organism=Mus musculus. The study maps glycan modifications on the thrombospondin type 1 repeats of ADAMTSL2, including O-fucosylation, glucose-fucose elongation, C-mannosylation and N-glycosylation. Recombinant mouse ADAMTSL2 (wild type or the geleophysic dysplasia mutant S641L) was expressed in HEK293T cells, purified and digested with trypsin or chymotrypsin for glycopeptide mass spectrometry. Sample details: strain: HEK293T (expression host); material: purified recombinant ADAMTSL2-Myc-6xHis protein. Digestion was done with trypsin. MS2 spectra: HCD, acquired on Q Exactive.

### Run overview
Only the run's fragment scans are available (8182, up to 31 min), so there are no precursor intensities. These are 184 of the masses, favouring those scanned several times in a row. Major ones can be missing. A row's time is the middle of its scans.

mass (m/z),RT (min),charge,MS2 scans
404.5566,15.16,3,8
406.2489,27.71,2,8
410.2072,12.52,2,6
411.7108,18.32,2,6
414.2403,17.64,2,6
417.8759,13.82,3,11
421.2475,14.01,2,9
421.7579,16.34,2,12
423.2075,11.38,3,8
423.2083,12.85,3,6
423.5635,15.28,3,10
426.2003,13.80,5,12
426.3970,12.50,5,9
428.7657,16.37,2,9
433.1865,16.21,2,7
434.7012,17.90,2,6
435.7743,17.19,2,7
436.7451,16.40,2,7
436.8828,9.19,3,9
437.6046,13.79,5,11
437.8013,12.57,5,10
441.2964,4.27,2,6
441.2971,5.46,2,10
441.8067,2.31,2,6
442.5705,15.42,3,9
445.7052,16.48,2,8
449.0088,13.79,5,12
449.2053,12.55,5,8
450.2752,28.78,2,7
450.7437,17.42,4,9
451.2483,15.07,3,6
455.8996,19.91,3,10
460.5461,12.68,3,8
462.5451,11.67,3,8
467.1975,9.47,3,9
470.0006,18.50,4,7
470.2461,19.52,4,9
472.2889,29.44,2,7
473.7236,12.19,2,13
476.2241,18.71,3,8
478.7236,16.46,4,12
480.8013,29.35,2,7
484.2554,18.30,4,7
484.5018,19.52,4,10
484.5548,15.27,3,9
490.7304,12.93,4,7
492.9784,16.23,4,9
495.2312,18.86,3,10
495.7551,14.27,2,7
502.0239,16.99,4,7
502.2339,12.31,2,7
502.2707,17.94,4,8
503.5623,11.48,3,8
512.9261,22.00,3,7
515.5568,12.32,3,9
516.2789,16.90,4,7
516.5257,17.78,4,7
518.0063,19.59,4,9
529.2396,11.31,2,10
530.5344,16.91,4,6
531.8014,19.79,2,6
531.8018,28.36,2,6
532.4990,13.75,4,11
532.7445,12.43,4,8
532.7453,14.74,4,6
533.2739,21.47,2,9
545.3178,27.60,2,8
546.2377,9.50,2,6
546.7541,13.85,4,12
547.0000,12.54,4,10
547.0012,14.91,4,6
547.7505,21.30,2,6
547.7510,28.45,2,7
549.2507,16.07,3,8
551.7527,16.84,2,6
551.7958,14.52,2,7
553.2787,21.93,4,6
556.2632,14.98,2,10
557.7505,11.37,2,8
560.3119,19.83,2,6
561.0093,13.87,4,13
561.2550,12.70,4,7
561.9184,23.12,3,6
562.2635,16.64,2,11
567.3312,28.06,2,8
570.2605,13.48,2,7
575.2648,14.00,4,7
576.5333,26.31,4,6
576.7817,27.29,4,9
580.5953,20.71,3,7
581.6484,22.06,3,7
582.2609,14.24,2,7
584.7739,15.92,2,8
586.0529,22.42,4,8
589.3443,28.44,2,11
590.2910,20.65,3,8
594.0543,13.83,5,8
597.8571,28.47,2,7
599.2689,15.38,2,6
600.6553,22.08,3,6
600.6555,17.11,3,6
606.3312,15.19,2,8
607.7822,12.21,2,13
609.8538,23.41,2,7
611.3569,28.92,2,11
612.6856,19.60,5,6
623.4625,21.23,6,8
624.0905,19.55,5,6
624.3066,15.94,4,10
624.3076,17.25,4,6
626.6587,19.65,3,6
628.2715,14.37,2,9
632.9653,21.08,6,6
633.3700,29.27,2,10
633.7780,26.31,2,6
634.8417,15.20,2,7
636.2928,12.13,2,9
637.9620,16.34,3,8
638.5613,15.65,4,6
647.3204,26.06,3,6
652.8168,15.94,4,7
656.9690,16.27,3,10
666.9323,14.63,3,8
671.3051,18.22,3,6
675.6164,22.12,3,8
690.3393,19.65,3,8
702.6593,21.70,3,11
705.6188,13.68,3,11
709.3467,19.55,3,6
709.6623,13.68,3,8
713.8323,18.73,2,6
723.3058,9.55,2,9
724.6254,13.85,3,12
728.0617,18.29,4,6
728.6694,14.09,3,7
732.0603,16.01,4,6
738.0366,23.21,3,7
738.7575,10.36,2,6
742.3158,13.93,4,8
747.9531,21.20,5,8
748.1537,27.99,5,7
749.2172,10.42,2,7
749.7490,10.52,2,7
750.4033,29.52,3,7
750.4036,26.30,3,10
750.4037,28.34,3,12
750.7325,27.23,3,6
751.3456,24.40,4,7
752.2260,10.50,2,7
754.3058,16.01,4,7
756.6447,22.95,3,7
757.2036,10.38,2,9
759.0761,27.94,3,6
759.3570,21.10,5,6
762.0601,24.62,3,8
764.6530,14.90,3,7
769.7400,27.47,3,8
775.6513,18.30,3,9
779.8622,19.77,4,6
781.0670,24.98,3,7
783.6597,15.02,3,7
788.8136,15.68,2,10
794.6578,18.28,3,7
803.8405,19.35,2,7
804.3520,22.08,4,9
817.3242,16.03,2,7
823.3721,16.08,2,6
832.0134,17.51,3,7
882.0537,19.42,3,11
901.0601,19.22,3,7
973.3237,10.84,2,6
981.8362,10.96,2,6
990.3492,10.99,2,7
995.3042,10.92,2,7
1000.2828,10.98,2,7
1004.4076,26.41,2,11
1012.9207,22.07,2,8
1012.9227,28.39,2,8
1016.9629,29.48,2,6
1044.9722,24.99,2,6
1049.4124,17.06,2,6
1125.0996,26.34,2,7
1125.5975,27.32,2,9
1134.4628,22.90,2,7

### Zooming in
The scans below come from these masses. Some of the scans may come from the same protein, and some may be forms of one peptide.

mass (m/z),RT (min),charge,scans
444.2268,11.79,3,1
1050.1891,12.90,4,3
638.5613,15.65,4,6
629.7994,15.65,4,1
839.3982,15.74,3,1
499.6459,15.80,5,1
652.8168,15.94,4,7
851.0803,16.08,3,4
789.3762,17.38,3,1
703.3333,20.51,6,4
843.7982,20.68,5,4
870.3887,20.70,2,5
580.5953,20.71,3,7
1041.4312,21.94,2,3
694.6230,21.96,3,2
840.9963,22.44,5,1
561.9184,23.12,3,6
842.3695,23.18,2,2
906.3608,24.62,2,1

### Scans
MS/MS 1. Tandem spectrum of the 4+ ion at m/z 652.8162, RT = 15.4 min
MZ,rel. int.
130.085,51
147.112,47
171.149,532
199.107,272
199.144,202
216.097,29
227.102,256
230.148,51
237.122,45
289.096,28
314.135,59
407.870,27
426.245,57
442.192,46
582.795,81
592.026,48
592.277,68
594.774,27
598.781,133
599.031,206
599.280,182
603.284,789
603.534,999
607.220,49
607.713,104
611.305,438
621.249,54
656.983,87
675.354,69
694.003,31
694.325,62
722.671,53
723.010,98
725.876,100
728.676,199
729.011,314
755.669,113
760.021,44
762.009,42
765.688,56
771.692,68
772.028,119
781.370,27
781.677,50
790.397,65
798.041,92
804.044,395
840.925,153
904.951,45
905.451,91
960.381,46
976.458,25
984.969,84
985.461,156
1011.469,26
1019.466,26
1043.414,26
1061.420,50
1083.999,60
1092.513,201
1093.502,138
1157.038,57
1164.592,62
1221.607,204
Possible identities:
  VVPESQC(cam)QTETKPLAIHPC(cam)GDKN | very high
From: ADAMTS-like protein 2 (Adamtsl2, Q7TSK7)
Peak labels: 171.149 = a2; 199.144 = b2; 314.135 = internal PES; 407.870 = y11+++; 442.192 = internal PESQ; 603.284 = y21++++; 603.534 = y21++++ 13C; 611.305 = y11++; 656.983 = y17+++; 675.354 = y12++; 694.325 = b12++; 725.876 = y13++; 728.676 = y19+++; 729.011 = y19+++ 13C; 771.692 = y20+++; 772.028 = y20+++ 13C; 790.397 = y14++; 804.044 = y21+++; 840.925 = y15++; 904.951 = y16++; 905.451 = y16++ 13C; 976.458 = y17-NH3++; 984.969 = y17++; 1011.469 = y9; 1083.999 = y19-NH3++; 1092.513 = y19++; 1157.038 = y20++; 1221.607 = y11

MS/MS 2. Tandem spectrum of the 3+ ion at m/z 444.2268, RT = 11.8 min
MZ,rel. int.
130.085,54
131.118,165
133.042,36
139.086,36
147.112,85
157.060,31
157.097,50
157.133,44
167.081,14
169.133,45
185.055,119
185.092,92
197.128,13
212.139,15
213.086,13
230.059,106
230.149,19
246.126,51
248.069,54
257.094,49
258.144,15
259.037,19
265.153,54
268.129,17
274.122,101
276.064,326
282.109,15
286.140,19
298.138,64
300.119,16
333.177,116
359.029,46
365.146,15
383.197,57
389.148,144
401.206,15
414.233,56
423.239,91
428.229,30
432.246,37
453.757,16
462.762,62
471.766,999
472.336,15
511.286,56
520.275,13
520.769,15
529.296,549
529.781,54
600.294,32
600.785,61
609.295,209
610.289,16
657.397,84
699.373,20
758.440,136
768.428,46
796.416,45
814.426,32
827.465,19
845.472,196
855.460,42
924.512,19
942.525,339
Possible identities:
  LC(cam)DPSTKPVGEK | very high
From: ADAMTS-like protein 2 (Adamtsl2, Q7TSK7)
Peak labels: 130.085 = y1-NH3; 133.042 = immonium C(cam); 147.112 = y1; 157.097 = internal VG; 167.081 = internal PS-H2O; 169.133 = internal PV-CO; 185.092 = internal PS; 197.128 = internal PV; 212.139 = internal TK-H2O; 213.086 = internal DP; 230.149 = internal TK; 246.126 = a2; 248.069 = internal C(cam)D-CO; 258.144 = y2-H2O; 265.153 = y5++; 268.129 = internal PST-H2O; 274.122 = b2; 276.064 = internal C(cam)D; 282.109 = internal DPS-H2O; 286.140 = internal PST; 300.119 = internal DPS; 333.177 = y3; 389.148 = b3; 414.233 = y4-H2O; 423.239 = y8++; 432.246 = y4; 462.762 = y9-H2O++; 471.766 = y9++; 511.286 = y5-H2O; 520.275 = y10-H2O++; 520.769 = y10-NH3++; 529.296 = y5; 600.294 = y11-H2O++; 600.785 = y11-NH3++; 609.295 = y11++; 657.397 = y6; 758.440 = y7; 827.465 = y8-H2O; 845.472 = y8; 924.512 = y9-H2O; 942.525 = y9

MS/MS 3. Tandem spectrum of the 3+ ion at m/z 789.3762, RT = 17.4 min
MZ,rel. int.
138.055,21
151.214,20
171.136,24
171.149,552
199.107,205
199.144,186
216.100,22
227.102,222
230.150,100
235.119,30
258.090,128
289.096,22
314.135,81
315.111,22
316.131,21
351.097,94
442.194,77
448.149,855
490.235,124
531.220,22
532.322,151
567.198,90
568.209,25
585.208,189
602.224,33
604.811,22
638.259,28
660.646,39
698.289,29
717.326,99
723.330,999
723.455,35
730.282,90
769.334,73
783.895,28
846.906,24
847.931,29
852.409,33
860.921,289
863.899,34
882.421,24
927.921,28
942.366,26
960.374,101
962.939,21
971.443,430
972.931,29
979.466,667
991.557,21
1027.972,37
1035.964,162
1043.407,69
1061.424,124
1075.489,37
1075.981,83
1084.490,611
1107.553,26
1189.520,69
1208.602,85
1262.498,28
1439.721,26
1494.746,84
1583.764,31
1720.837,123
Against scan 1, the neutral mass is about 242.13 Da lighter. Recurring here: scan 1's b2. Shifted by that mass, divided by the ion's charge: that scan's y9 to 769.334 (y7 here), y11 to 979.466 (y9 here), y11++ to 490.235 (y9++ here), y13++ to 604.811 (y11++ here), y16++ to 783.895 (y14++ here).
Possible identities:
  VVPESQC(cam)QTETKPLAIHPC(cam)GD | very high
From: ADAMTS-like protein 2 (Adamtsl2, Q7TSK7)
Peak labels: 171.149 = a2; 199.107 = internal PE-CO; 199.144 = b2; 227.102 = internal PE; 230.150 = internal TK; 235.119 = internal HP; 258.090 = internal PC(cam); 289.096 = internal QC(cam); 314.135 = internal PES; 315.111 = internal PC(cam)G; 351.097 = y3; 442.194 = internal PESQ; 448.149 = y4; 490.235 = y9++; 532.322 = internal PLAIH; 567.198 = y5-H2O; 585.208 = y5; 602.224 = internal PESQC(cam); 604.811 = y11++; 698.289 = y6; 723.330 = y19+++; 730.282 = internal PESQC(cam)Q; 769.334 = y7; 783.895 = y14++; 863.899 = y15++; 882.421 = y8; 927.921 = y16++; 962.939 = y17-NH3++; 971.443 = y17++; 979.466 = y9; 1035.964 = y18++; 1075.489 = y19-H2O++; 1075.981 = y19-NH3++; 1084.490 = y19++; 1107.553 = y10; 1208.602 = y11

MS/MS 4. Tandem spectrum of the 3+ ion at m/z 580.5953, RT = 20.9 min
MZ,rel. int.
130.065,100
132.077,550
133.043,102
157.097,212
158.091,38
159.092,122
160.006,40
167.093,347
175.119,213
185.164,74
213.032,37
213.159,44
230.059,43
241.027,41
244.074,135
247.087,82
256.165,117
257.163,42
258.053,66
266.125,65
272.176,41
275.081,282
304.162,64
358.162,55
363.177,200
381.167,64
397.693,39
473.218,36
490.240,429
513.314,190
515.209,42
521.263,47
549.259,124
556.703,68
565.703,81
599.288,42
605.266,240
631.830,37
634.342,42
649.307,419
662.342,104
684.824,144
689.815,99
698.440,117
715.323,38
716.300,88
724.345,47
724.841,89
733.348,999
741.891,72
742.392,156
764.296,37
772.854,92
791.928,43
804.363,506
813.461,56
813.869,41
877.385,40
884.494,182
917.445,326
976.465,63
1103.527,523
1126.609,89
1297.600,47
Possible identities:
  NC(cam)PAH(cam)WLAQDWER | high
From: ADAMTS-like protein 2 (Adamtsl2, Q7TSK7)
Peak labels: 133.043 = immonium C(cam); 158.091 = y1-NH3; 159.092 = immonium W; 175.119 = y1; 247.087 = a2; 258.053 = b2-NH3; 266.125 = internal AH(cam); 275.081 = b2; 304.162 = y2; 358.162 = y5-H2O++; 363.177 = internal PAH(cam); 381.167 = internal H(cam)W; 473.218 = y3-NH3; 490.240 = y3; 549.259 = internal PAH(cam)W; 605.266 = y4; 649.307 = y9++; 662.342 = internal PAH(cam)WL; 684.824 = y10++; 715.323 = y5-H2O; 716.300 = y5-NH3; 724.345 = y11-H2O++; 724.841 = y11-NH3++; 733.348 = y11++; 804.363 = y6; 917.445 = y7; 1103.527 = y8; 1297.600 = y9

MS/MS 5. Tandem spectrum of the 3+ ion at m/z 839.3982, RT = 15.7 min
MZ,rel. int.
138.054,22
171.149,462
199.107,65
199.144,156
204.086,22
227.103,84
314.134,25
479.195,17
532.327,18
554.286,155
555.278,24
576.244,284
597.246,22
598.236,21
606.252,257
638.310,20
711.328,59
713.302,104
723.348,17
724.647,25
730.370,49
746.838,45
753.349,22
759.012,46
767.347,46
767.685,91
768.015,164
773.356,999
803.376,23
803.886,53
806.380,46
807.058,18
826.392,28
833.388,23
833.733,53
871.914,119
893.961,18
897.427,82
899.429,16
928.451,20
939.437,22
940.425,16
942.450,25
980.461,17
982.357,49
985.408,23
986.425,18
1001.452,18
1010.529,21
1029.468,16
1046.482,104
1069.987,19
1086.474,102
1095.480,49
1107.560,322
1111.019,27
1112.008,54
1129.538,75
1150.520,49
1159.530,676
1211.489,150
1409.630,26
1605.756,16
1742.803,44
Relative to scan 1, this peptide measures about 92.06 Da lighter. Shared peaks include that scan's b2. Shifted by that mass, divided by the ion's charge: that scan's y19++ to 1046.482 (y18++ here), y20++ to 1111.019 (y19++ here), y21+++ to 773.356 (y20+++ here).
Possible identities:
  VVPESQC(cam)QTETKPLAIHPC(cam)GDK + a sodium ion in place of a proton (+21.982 Da) (site open) | high
From: ADAMTS-like protein 2 (Adamtsl2, Q7TSK7)
Peak labels: 171.149 = a2; 199.107 = internal PE-CO; 199.144 = b2; 227.103 = internal PE; 314.134 = internal PES; 479.195 = y4; 532.327 = internal PLAIH; 554.286 = y10++; 576.244 = y5; 713.302 = y6; 773.356 = y20+++; 806.380 = y21+++; 826.392 = y7; 833.388 = parent-H2O+++; 833.733 = parent-NH3+++; 897.427 = y8; 1029.468 = b9; 1046.482 = y18++; 1107.560 = y10; 1111.019 = y19++; 1150.520 = y20-H2O++; 1159.530 = y20++; 1409.630 = b12

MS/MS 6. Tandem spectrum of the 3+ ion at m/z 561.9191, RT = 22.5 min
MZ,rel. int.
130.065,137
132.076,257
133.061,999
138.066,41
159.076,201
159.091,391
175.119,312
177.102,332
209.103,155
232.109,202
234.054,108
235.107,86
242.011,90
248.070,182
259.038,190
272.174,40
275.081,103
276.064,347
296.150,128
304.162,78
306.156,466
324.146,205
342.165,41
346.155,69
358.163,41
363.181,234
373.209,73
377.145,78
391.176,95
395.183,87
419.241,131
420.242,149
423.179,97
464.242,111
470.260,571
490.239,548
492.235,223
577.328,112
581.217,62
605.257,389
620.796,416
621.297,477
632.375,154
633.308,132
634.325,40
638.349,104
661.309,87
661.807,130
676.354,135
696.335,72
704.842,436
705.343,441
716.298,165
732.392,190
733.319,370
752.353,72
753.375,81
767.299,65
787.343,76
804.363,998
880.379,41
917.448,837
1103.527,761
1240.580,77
Relative to scan 4, the neutral mass is about 56.03 Da lighter. Shared peaks include that scan's y1, y2, y3, y6, y7 and y8.
Possible identities:
  N(deam)C(cam)PAHWLAQDWER | high
From: ADAMTS-like protein 2 (Adamtsl2, Q7TSK7)
Peak labels: 159.091 = immonium W; 175.119 = y1; 209.103 = internal AH; 248.070 = a2; 259.038 = b2-NH3; 276.064 = b2; 296.150 = internal HW-CO; 304.162 = y2; 306.156 = internal PAH; 324.146 = internal HW; 358.163 = y5-H2O++; 395.183 = internal AHW; 490.239 = y3; 492.235 = internal PAHW; 581.217 = b5; 620.796 = y9++; 621.297 = y9++ 13C; 676.354 = internal PAHWLA; 696.335 = y11-NH3++; 704.842 = y11++; 705.343 = y11++ 13C; 716.298 = y5-NH3; 733.319 = y5; 767.299 = b6; 787.343 = y6-NH3; 804.363 = y6; 880.379 = b7; 917.448 = y7; 1103.527 = y8; 1240.580 = y9

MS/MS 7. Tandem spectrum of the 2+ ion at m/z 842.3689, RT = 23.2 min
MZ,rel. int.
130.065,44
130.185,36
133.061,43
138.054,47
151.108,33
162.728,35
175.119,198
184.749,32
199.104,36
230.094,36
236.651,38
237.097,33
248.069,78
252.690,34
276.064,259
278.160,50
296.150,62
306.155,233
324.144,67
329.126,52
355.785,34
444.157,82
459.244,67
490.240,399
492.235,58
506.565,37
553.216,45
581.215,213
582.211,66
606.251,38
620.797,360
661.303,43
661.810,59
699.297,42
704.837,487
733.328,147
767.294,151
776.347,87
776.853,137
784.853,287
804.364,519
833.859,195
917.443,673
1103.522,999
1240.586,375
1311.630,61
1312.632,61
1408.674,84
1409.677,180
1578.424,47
The same neutral mass as scan 6, in a different charge state. Shared peaks include scan 6's y3, y5, y6, y7, y8, y9, y9++ and y11++.
Possible identities:
  N(deam)C(cam)PAHWLAQDWER | very high
From: ADAMTS-like protein 2 (Adamtsl2, Q7TSK7)
Peak labels: 175.119 = y1; 248.069 = a2; 276.064 = b2; 296.150 = internal HW-CO; 306.155 = internal PAH; 324.144 = internal HW; 329.126 = internal C(cam)PA; 444.157 = b4; 490.240 = y3; 492.235 = internal PAHW; 553.216 = a5; 581.215 = b5; 620.797 = y9++; 704.837 = y11++; 733.328 = y5; 767.294 = b6; 776.347 = y12-NH3++; 776.853 = y12-NH3++ 13C; 784.853 = y12++; 804.364 = y6; 833.859 = parent-NH3++; 917.443 = y7; 1103.522 = y8; 1240.586 = y9; 1311.630 = y10; 1312.632 = y10 13C; 1408.674 = y11

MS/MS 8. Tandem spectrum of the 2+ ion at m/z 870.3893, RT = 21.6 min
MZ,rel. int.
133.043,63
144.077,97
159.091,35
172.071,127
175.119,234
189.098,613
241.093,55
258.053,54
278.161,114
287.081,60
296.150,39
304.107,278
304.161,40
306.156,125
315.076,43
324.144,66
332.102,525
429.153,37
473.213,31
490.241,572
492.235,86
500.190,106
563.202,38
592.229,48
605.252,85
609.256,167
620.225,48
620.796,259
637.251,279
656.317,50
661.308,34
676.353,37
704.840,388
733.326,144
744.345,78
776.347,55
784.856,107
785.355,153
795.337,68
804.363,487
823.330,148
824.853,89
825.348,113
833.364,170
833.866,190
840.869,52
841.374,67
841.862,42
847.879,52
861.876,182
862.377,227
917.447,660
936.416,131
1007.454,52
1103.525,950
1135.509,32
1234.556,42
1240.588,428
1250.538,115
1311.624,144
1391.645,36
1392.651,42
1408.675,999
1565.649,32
The same neutral mass as scan 4, in a different charge state. A modification may sit on another residue here, which would move the fragments between the two sites. The peaks in common include that scan's y1, y2, y3, y6, y7 and y8.
Possible identities:
  (cam)-NC(cam)PAHWLAQDWER | moderate
From: ADAMTS-like protein 2 (Adamtsl2, Q7TSK7), if the peptide is right
Peak labels: 133.043 = immonium C(cam); 144.077 = a1; 159.091 = immonium W; 172.071 = b1; 175.119 = y1; 296.150 = internal HW-CO; 304.107 = a2; 304.161 = y2; 306.156 = internal PAH; 315.076 = b2-NH3; 324.144 = internal HW; 332.102 = b2; 429.153 = b3; 473.213 = y3-NH3; 490.241 = y3; 492.235 = internal PAHW; 500.190 = b4; 609.256 = a5; 620.225 = b5-NH3; 620.796 = y9++; 637.251 = b5; 656.317 = y10++; 676.353 = internal PAHWLA; 704.840 = y11++; 733.326 = y5; 776.347 = y12-NH3++; 784.856 = y12++; 785.355 = y12++ 13C; 795.337 = a6; 804.363 = y6; 823.330 = b6; 861.876 = parent-NH3++; 862.377 = parent-NH3++ 13C; 917.447 = y7; 936.416 = b7; 1007.454 = b8; 1103.525 = y8; 1135.509 = b9; 1240.588 = y9; 1250.538 = b10; 1311.624 = y10; 1391.645 = y11-NH3; 1392.651 = y11-NH3 13C; 1408.675 = y11; 1565.649 = b12

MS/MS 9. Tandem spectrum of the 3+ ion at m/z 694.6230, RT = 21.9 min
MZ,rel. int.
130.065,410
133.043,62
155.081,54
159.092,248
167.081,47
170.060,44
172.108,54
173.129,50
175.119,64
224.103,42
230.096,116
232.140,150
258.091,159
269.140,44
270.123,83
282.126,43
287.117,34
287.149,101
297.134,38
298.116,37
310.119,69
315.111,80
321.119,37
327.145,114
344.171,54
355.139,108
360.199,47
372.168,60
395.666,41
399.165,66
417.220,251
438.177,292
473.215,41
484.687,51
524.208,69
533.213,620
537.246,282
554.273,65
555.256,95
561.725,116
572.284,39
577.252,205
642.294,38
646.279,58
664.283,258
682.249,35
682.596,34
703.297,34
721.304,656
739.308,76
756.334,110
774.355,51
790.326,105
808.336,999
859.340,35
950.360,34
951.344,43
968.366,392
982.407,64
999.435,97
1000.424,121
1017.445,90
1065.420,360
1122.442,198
Possible identities:
  (cam)-QWTVSDWGPC(cam)SGSC(cam)GQGR | low
From: ADAMTS-like protein 2 (Adamtsl2, Q7TSK7), if the peptide is right
Peak labels: 133.043 = immonium C(cam); 155.081 = internal GP; 159.092 = immonium W; 175.119 = y1; 230.096 = internal PC(cam)-CO; 232.140 = y2; 258.091 = internal PC(cam); 315.111 = internal GPC(cam); 344.171 = a2; 355.139 = b2-NH3; 360.199 = y3; 372.168 = b2; 395.666 = y8-H2O++; 417.220 = y4; 473.215 = b3; 484.687 = y9++; 524.208 = y10-H2O++; 533.213 = y10++; 554.273 = b4-H2O; 555.256 = b4-NH3; 561.725 = y11++; 572.284 = b4; 577.252 = y5; 642.294 = b5-NH3; 664.283 = y6; 703.297 = y7-H2O; 721.304 = y7; 756.334 = b6-H2O; 790.326 = y8-H2O; 808.336 = y8; 950.360 = y9-H2O; 951.344 = y9-NH3; 968.366 = y9; 999.435 = b8-H2O; 1000.424 = b8-NH3; 1017.445 = b8; 1065.420 = y10; 1122.442 = y11

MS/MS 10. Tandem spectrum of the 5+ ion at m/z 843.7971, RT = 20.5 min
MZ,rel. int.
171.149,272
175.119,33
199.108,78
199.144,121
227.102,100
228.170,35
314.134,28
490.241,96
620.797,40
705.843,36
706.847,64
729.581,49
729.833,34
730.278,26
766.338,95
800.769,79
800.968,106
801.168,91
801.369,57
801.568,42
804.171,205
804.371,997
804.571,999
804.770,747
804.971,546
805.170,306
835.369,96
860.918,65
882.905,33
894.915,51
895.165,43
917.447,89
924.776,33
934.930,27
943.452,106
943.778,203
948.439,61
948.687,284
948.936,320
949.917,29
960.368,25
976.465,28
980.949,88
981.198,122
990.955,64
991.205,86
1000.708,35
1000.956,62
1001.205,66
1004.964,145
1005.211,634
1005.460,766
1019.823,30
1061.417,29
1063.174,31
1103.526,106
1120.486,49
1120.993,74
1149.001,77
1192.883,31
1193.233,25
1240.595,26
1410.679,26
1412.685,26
Possible identities:
  VVPESQC(cam)QTETKPLAIHPC(cam)GDK(cam)NC(cam)PAHWLAQDWER | very low
  VVPESQC(cam)QTETKPLAIH(cam)PC(cam)GDKNC(cam)PAHWLAQDWER | very low
  VVPESQC(cam)QTETK(cam)PLAIHPC(cam)GDKNC(cam)PAHWLAQDWER | very low
Same sequence; the site is what is uncertain.
From: ADAMTS-like protein 2 (Adamtsl2, Q7TSK7), if the peptide is right
Peak labels under the best match: 171.149 = a2; 175.119 = y1; 199.144 = b2; 314.134 = internal PES; 490.241 = y3; 620.797 = y9++; 730.278 = internal PESQC(cam)Q; 766.338 = y18+++; 804.171 = y33^5; 804.371 = y6; 917.447 = y7; 1019.823 = y25+++; 1103.526 = y8; 1149.001 = y18++; 1240.595 = y9

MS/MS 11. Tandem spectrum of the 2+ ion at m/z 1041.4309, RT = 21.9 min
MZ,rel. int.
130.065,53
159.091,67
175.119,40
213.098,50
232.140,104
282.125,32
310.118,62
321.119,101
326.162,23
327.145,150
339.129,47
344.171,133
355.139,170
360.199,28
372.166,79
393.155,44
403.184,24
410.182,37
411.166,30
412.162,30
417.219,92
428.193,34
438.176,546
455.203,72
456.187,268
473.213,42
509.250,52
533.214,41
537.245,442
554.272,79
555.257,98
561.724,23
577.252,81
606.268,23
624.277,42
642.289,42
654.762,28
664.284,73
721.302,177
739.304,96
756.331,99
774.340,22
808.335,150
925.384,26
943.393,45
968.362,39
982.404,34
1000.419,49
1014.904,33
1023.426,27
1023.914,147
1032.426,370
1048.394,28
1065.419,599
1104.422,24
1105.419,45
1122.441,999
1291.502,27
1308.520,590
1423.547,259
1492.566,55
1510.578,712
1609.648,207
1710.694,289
Possible identities: unknown

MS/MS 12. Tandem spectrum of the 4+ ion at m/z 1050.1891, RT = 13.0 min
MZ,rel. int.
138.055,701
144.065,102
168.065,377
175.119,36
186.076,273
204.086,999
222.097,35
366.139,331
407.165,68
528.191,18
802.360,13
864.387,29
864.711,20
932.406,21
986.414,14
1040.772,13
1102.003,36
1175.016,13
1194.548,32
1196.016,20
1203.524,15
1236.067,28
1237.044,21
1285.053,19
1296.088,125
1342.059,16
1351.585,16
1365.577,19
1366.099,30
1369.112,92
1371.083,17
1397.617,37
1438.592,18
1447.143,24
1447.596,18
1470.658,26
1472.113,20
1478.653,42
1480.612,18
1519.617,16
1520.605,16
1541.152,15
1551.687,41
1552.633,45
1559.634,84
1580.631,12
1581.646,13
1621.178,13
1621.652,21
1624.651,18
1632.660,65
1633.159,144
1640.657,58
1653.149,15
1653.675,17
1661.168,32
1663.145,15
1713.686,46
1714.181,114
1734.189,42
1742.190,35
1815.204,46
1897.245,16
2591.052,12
Possible identities: unidentified

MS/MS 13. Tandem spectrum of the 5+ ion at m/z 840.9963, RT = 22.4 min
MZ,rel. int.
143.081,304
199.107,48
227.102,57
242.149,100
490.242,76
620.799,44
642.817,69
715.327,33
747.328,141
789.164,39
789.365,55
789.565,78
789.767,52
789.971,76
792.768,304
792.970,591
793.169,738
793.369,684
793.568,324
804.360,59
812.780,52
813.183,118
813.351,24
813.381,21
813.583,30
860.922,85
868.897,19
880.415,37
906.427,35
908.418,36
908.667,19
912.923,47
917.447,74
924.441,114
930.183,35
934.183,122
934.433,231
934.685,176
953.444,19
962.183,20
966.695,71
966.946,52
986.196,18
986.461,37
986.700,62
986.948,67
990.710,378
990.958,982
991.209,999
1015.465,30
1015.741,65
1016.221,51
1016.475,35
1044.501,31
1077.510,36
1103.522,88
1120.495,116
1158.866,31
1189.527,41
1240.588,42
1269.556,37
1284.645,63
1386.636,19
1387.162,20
Possible identities:
  (carb)-VVPESQC(cam)QTETKPLAIHPC(cam)GDKNC(cam)PAHWLAQDWER | very low
From: ADAMTS-like protein 2 (Adamtsl2, Q7TSK7), if the peptide is right
Peak labels: 143.081 = b1; 242.149 = b2; 490.242 = y3; 620.799 = y9++; 715.327 = y5-H2O; 747.328 = y18+++; 792.768 = y33^5; 792.970 = y33^5 13C; 793.169 = y33^5 13C2; 793.369 = y33^5 13C3; 804.360 = y6; 917.447 = y7; 924.441 = y23+++; 1077.510 = y27+++; 1103.522 = y8; 1120.495 = y18++; 1240.588 = y9

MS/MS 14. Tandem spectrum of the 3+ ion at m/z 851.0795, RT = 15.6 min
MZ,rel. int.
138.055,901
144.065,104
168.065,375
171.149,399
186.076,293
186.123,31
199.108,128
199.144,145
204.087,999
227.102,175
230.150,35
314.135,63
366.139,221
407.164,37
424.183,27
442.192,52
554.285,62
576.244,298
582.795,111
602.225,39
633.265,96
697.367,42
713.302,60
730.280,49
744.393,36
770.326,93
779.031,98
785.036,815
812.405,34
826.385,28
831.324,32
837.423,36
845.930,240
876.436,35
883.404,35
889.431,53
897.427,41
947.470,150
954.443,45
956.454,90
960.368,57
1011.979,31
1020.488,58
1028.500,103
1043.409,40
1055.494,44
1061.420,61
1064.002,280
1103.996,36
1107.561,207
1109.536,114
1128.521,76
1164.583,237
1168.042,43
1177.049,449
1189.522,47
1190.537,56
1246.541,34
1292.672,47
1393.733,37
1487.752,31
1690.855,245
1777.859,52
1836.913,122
Possible identities:
  VVPESQC(cam)QTETK(cam)PLAIHPC(cam)GDK | very low
  VVPESQC(cam)QTETKPLAIH(cam)PC(cam)GDK | very low
Same sequence; the site is what is uncertain.
From: ADAMTS-like protein 2 (Adamtsl2, Q7TSK7), if the peptide is right
Peak labels under the best match: 171.149 = a2; 199.144 = b2; 314.135 = internal PES; 442.192 = internal PESQ; 554.285 = y10++; 576.244 = y5; 602.225 = internal PESQC(cam); 697.367 = y12++; 713.302 = y6; 730.280 = internal PESQC(cam)Q; 785.036 = y20+++; 812.405 = y14++; 826.385 = y7; 876.436 = y15++; 897.427 = y8; 956.454 = y16++; 1011.979 = y17-NH3++; 1020.488 = y17++; 1028.500 = b18-NH3++; 1055.494 = y18-NH3++; 1064.002 = y18++; 1107.561 = y10; 1128.521 = y19++; 1168.042 = y20-H2O++; 1177.049 = y20++; 1292.672 = y11; 1393.733 = y12

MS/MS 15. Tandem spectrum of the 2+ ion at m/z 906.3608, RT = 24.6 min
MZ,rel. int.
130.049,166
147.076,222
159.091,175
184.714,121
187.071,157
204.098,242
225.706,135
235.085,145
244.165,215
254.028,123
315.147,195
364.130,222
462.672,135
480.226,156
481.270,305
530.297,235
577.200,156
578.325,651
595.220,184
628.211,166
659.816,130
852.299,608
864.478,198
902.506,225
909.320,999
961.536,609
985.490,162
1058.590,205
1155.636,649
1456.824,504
Possible identities:
  QWTVSDWGPC(cam)SGSC(cam)GQ | high
From: ADAMTS-like protein 2 (Adamtsl2, Q7TSK7)
Peak labels: 130.049 = y1-NH3; 147.076 = y1; 159.091 = immonium W; 187.071 = y2-NH3; 204.098 = y2; 315.147 = b2; 364.130 = y3; 577.200 = y6-H2O; 595.220 = y6; 852.299 = y8; 909.320 = y9

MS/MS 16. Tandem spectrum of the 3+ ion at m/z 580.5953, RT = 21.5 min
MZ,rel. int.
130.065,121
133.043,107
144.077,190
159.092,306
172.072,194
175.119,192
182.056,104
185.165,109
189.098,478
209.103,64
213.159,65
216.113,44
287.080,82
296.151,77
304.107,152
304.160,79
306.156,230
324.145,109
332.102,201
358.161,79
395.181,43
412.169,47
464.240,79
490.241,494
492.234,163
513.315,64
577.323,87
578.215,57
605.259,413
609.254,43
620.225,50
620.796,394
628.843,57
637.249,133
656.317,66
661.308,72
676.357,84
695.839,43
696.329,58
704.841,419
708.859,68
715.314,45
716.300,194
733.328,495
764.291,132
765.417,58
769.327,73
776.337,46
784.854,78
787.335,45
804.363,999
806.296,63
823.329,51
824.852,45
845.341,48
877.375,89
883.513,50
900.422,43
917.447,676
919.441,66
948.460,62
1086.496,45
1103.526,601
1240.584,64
The same precursor as scan 4. A modification may sit on another residue here, which would move the fragments between the two sites. Shared peaks include that scan's y1, y2, y3, y6, y7 and y8.
Possible identities:
  (cam)-NC(cam)PAHWLAQDWER | high
From: ADAMTS-like protein 2 (Adamtsl2, Q7TSK7)
Peak labels: 133.043 = immonium C(cam); 144.077 = a1; 159.092 = immonium W; 172.072 = b1; 175.119 = y1; 209.103 = internal AH; 296.151 = internal HW-CO; 304.107 = a2; 304.160 = y2; 306.156 = internal PAH; 324.145 = internal HW; 332.102 = b2; 358.161 = y5-H2O++; 395.181 = internal AHW; 412.169 = b6++; 490.241 = y3; 492.234 = internal PAHW; 609.254 = a5; 620.225 = b5-NH3; 620.796 = y9++; 637.249 = b5; 656.317 = y10++; 676.357 = internal PAHWLA; 695.839 = y11-H2O++; 696.329 = y11-NH3++; 704.841 = y11++; 715.314 = y5-H2O; 716.300 = y5-NH3; 733.328 = y5; 776.337 = y12-NH3++; 784.854 = y12++; 787.335 = y6-NH3; 804.363 = y6; 806.296 = b6-NH3; 823.329 = b6; 900.422 = y7-NH3; 917.447 = y7; 1086.496 = y8-NH3; 1103.526 = y8; 1240.584 = y9

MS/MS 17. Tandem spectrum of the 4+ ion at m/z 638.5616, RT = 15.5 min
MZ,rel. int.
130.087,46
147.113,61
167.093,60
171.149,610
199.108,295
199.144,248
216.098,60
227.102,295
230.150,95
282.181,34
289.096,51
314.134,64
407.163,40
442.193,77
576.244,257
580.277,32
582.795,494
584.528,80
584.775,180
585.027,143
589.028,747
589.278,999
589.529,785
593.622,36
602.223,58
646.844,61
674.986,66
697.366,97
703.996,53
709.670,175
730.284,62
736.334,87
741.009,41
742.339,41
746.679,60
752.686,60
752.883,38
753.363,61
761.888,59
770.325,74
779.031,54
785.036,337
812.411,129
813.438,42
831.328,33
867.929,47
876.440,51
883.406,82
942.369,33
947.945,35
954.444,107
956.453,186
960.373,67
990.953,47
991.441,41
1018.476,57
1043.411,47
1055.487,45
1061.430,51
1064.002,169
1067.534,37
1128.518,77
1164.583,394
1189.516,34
Against scan 5, this peptide measures about 35.04 Da heavier. Recurring here: that scan's b2 and y5. Moved by the same mass, divided by the ion's charge: that scan's y18++ to 1064.002, y19++ to 1128.518, y20+++ to 785.036.
Possible identities:
  VVPESQC(cam)QTETKPLAIH(cam)PC(cam)GDK | high
From: ADAMTS-like protein 2 (Adamtsl2, Q7TSK7)
Peak labels: 130.087 = y1-NH3; 147.113 = y1; 171.149 = a2; 199.108 = internal PE-CO; 199.144 = b2; 216.098 = internal SQ; 227.102 = internal PE; 230.150 = internal TK; 282.181 = internal PLA; 289.096 = internal QC(cam); 314.134 = internal PES; 442.193 = internal PESQ; 576.244 = y5; 582.795 = y10++; 589.028 = y20++++; 589.278 = y20++++ 13C; 589.529 = y20++++ 13C2; 602.223 = internal PESQC(cam); 646.844 = y11++; 697.366 = y12++; 709.670 = y18+++; 730.284 = internal PESQC(cam)Q; 752.686 = y19+++; 752.883 = y13-H2O++; 761.888 = y13++; 770.325 = y6; 785.036 = y20+++; 812.411 = y14++; 867.929 = y15-NH3++; 876.440 = y15++; 883.406 = y7; 947.945 = y16-NH3++; 954.444 = y8; 956.453 = y16++; 1055.487 = y18-NH3++; 1064.002 = y18++; 1067.534 = y9; 1128.518 = y19++; 1164.583 = y10

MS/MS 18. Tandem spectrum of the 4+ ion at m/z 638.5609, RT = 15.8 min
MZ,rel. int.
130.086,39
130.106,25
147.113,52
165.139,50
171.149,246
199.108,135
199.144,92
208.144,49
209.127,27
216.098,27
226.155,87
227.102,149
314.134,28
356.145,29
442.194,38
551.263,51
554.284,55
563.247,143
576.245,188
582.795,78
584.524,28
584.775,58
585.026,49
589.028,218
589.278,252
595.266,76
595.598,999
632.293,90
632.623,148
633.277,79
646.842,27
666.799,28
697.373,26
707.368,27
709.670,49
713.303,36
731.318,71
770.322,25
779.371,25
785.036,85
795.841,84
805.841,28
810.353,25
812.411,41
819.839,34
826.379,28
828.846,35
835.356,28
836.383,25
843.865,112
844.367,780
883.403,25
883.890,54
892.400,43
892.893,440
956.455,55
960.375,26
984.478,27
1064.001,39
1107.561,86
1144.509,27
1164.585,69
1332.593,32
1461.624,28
Possible identities:
  VVPESQC(cam)QTETKPLAIH(cam)PC(cam)GDK | very low
  VVPESQC(cam)QTETK(cam)PLAIHPC(cam)GDK | very low
Same sequence; the site is what is uncertain.
From: ADAMTS-like protein 2 (Adamtsl2, Q7TSK7), if the peptide is right
Peak labels under the best match: 130.086 = y1-NH3; 147.113 = y1; 171.149 = a2; 199.144 = b2; 576.245 = y5; 582.795 = y10++; 589.028 = y20++++; 589.278 = y20++++ 13C; 646.842 = y11++; 697.373 = y12++; 709.670 = y18+++; 770.322 = y6; 785.036 = y20+++; 812.411 = y14++; 883.403 = y7; 956.455 = y16++; 1064.001 = y18++; 1164.585 = y10

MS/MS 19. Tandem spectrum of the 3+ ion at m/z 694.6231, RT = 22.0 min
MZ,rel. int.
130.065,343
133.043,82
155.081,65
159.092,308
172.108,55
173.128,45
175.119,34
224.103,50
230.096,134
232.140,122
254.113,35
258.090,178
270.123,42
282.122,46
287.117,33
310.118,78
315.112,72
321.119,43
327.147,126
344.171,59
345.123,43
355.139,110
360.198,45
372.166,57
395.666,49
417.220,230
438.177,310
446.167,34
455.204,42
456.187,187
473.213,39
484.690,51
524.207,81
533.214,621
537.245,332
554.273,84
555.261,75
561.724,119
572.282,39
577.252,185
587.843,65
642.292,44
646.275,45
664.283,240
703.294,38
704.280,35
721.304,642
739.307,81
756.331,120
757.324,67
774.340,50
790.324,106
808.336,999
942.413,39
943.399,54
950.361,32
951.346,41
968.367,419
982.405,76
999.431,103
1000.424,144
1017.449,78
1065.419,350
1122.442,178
Possible identities:
  (cam)-QWTVSDWGPC(cam)SGSC(cam)GQGR | very low
From: ADAMTS-like protein 2 (Adamtsl2, Q7TSK7), if the peptide is right
Peak labels: 133.043 = immonium C(cam); 155.081 = internal GP; 159.092 = immonium W; 175.119 = y1; 230.096 = internal PC(cam)-CO; 232.140 = y2; 258.090 = internal PC(cam); 315.112 = internal GPC(cam); 344.171 = a2; 345.123 = internal PC(cam)S; 355.139 = b2-NH3; 360.198 = y3; 372.166 = b2; 395.666 = y8-H2O++; 417.220 = y4; 446.167 = internal SDWG; 455.204 = b3-H2O; 456.187 = b3-NH3; 473.213 = b3; 484.690 = y9++; 524.207 = y10-H2O++; 533.214 = y10++; 554.273 = b4-H2O; 555.261 = b4-NH3; 561.724 = y11++; 572.282 = b4; 577.252 = y5; 642.292 = b5-NH3; 646.275 = y6-H2O; 664.283 = y6; 703.294 = y7-H2O; 704.280 = y7-NH3; 721.304 = y7; 756.331 = b6-H2O; 774.340 = b6; 790.324 = y8-H2O; 808.336 = y8; 942.413 = b7-H2O; 943.399 = b7-NH3; 950.361 = y9-H2O; 951.346 = y9-NH3; 968.367 = y9; 999.431 = b8-H2O; 1000.424 = b8-NH3; 1017.449 = b8; 1065.419 = y10; 1122.442 = y11

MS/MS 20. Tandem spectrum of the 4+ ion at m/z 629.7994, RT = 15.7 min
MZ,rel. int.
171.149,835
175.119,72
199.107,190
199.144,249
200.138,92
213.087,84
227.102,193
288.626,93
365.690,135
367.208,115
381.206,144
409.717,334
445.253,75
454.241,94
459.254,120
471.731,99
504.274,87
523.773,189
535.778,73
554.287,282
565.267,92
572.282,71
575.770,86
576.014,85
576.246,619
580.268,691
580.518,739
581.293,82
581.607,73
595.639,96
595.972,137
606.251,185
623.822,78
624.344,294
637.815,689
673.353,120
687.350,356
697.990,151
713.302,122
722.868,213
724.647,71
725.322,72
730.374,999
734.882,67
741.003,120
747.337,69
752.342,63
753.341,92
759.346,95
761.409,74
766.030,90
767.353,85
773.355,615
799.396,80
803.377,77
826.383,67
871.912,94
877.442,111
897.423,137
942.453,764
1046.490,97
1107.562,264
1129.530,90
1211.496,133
Possible identities:
  VVPESQC(cam)QTETKPLAIHPC(cam)GDK with a sodium ion in place of a proton (+21.982 Da); the site is not settled | low
From: ADAMTS-like protein 2 (Adamtsl2, Q7TSK7), if the peptide is right
Peak labels: 171.149 = a2; 199.144 = b2; 288.626 = y5++; 554.287 = y10++; 576.246 = y5; 580.268 = y20++++; 580.518 = y20++++ 13C; 697.990 = y18+++; 713.302 = y6; 741.003 = y19+++; 773.355 = y20+++; 826.383 = y7; 897.423 = y8; 1046.490 = y18++; 1107.562 = y10

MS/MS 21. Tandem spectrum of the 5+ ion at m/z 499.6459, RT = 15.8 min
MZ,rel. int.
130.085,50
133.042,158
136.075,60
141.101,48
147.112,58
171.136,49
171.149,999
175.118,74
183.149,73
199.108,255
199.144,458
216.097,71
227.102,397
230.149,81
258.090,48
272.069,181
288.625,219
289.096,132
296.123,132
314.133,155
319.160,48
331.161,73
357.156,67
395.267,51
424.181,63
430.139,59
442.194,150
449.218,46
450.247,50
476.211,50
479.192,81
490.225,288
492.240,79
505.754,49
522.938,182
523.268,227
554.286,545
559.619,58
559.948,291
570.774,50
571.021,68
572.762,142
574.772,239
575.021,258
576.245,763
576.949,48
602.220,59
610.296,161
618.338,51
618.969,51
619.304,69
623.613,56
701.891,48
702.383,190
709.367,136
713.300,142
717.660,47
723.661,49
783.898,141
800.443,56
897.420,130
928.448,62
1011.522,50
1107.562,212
Against scan 17, the neutral mass is about 57.02 Da lighter. Shared peaks include scan 17's b2, y1 and y5. Moved by the same mass, divided by the ion's charge: that scan's y6 to 713.300, y8 to 897.420, y10 to 1107.562, y10++ to 554.286, y11++ to 618.338.
Possible identities:
  VVPESQC(cam)QTETKPLAIHPC(cam)GDK | very high
From: ADAMTS-like protein 2 (Adamtsl2, Q7TSK7)
Peak labels: 130.085 = y1-NH3; 133.042 = immonium C(cam); 147.112 = y1; 171.149 = a2; 199.108 = internal PE-CO; 199.144 = b2; 216.097 = internal SQ; 227.102 = internal PE; 230.149 = internal TK; 258.090 = internal PC(cam); 288.625 = y5++; 289.096 = internal QC(cam); 296.123 = internal PES-H2O; 314.133 = internal PES; 319.160 = y3; 357.156 = y6++; 395.267 = internal PLAI; 430.139 = internal PC(cam)GD; 442.194 = internal PESQ; 449.218 = y8++; 479.192 = y4; 505.754 = y9++; 522.938 = y14+++; 523.268 = y14+++ 13C; 554.286 = y10++; 576.245 = y5; 602.220 = internal PESQC(cam); 618.338 = y11++; 618.969 = y16+++; 619.304 = y16+++ 13C; 713.300 = y6; 783.898 = y14++; 897.420 = y8; 1107.562 = y10

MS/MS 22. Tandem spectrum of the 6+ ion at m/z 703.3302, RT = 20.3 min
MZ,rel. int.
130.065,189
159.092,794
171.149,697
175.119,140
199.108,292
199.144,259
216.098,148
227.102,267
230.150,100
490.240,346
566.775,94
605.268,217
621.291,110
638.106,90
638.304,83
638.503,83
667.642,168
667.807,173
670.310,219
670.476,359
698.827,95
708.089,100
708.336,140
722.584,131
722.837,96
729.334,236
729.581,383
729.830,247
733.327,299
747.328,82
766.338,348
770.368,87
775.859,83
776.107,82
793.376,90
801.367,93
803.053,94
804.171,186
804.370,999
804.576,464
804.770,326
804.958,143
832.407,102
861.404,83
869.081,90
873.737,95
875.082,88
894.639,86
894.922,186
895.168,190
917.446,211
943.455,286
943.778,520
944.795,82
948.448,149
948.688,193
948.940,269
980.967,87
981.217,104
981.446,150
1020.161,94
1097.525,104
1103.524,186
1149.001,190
Possible identities:
  VVPESQC(cam)QTETKPLAIHPC(cam)GDKNC(cam)PAH(cam)WLAQDWER | very low
  VVPESQC(cam)QTETKPLAIHPC(cam)GDK(cam)NC(cam)PAHWLAQDWER | very low
  VVPESQC(cam)QTETKPLAIHPC(cam)GD(cam)KNC(cam)PAHWLAQDWER | very low
Same sequence; the site is what is uncertain.
From: ADAMTS-like protein 2 (Adamtsl2, Q7TSK7), if the peptide is right
Peak labels under the best match: 159.092 = immonium W; 171.149 = a2; 175.119 = y1; 199.144 = b2; 490.240 = y3; 605.268 = y4; 670.310 = y33^6; 670.476 = y33^6 13C; 733.327 = y5; 766.338 = y18+++; 804.370 = y6; 917.446 = y7; 1103.524 = y8; 1149.001 = y18++

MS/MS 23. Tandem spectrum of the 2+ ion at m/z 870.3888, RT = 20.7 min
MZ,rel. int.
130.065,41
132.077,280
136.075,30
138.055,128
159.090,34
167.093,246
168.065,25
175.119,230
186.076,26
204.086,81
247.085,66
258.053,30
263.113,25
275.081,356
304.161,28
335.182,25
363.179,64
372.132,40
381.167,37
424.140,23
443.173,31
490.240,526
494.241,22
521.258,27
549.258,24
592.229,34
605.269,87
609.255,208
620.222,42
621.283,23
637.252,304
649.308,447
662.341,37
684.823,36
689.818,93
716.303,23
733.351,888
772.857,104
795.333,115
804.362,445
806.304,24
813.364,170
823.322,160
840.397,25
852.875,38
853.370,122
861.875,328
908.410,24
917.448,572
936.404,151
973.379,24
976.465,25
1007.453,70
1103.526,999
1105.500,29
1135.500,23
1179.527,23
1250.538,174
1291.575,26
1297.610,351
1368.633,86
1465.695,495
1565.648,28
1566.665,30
Same neutral mass as scan 4, at another charge and at about the same time. Shared peaks include scan 4's y4, y6, y7, y8, y9, y9++, y10++ and y11++.
Possible identities:
  NC(cam)PAH(cam)WLAQDWER | high
From: ADAMTS-like protein 2 (Adamtsl2, Q7TSK7)
Peak labels: 159.090 = immonium W; 175.119 = y1; 247.085 = a2; 258.053 = b2-NH3; 275.081 = b2; 304.161 = y2; 363.179 = internal PAH(cam); 372.132 = b3; 381.167 = internal H(cam)W; 443.173 = b4; 490.240 = y3; 549.258 = internal PAH(cam)W; 605.269 = y4; 609.255 = a5; 620.222 = b5-NH3; 637.252 = b5; 649.308 = y9++; 662.341 = internal PAH(cam)WL; 684.823 = y10++; 716.303 = y5-NH3; 733.351 = y11++; 795.333 = a6; 804.362 = y6; 806.304 = b6-NH3; 813.364 = y12++; 823.322 = b6; 861.875 = parent-NH3++; 917.448 = y7; 936.404 = b7; 1007.453 = b8; 1103.526 = y8; 1135.500 = b9; 1250.538 = b10; 1297.610 = y9; 1368.633 = y10; 1465.695 = y11; 1565.648 = b12

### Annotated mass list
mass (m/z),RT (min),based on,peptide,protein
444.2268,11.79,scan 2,LC(cam)DPSTKPVGEK,Adamtsl2
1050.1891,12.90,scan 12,not assigned,-
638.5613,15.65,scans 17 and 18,VVPESQC(cam)QTETKPLAIH(cam)PC(cam)GDK,Adamtsl2
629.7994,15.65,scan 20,VVPESQC(cam)QTETKPLAIHPC(cam)GDK with a sodium ion in place of a proton (+21.982 Da) (unlocalised) (only a guess),"Adamtsl2, if the peptide is right"
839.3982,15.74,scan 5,"VVPESQC(cam)QTETKPLAIHPC(cam)GDK and a sodium ion in place of a proton (+21.982 Da), position not fixed by the fragments",Adamtsl2
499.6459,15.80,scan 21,VVPESQC(cam)QTETKPLAIHPC(cam)GDK,Adamtsl2
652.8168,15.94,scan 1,VVPESQC(cam)QTETKPLAIHPC(cam)GDKN,Adamtsl2
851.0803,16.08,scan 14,VVPESQC(cam)QTETK(cam)PLAIHPC(cam)GDK (only a guess),"Adamtsl2, if the peptide is right"
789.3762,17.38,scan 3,VVPESQC(cam)QTETKPLAIHPC(cam)GD,Adamtsl2
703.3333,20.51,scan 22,VVPESQC(cam)QTETKPLAIHPC(cam)GDKNC(cam)PAH(cam)WLAQDWER (only a guess),"Adamtsl2, if the peptide is right"
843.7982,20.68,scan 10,VVPESQC(cam)QTETKPLAIHPC(cam)GDK(cam)NC(cam)PAHWLAQDWER (only a guess),"Adamtsl2, if the peptide is right"
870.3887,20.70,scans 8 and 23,NC(cam)PAH(cam)WLAQDWER,Adamtsl2
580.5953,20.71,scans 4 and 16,NC(cam)PAH(cam)WLAQDWER,Adamtsl2
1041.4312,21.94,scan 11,not assigned,-
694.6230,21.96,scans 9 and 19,(cam)-QWTVSDWGPC(cam)SGSC(cam)GQGR (uncertain),"Adamtsl2, if the peptide is right"
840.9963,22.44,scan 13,(carb)-VVPESQC(cam)QTETKPLAIHPC(cam)GDKNC(cam)PAHWLAQDWER (only a guess),"Adamtsl2, if the peptide is right"
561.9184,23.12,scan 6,N(deam)C(cam)PAHWLAQDWER,Adamtsl2
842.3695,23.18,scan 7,N(deam)C(cam)PAHWLAQDWER,Adamtsl2
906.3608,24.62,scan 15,QWTVSDWGPC(cam)SGSC(cam)GQ,Adamtsl2

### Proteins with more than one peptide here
- Scans 1, 2, 3, 4, 5, 6, 7, 15, 16, 17, 21 and 23: 6 peptides of ADAMTS-like protein 2 (Adamtsl2, Q7TSK7). These scans cover residues 725-736, 746-761 and 777-811 of its 957 residues. Scans 8, 9, 10, 13, 14, 18, 19, 20 and 22 may belong here too.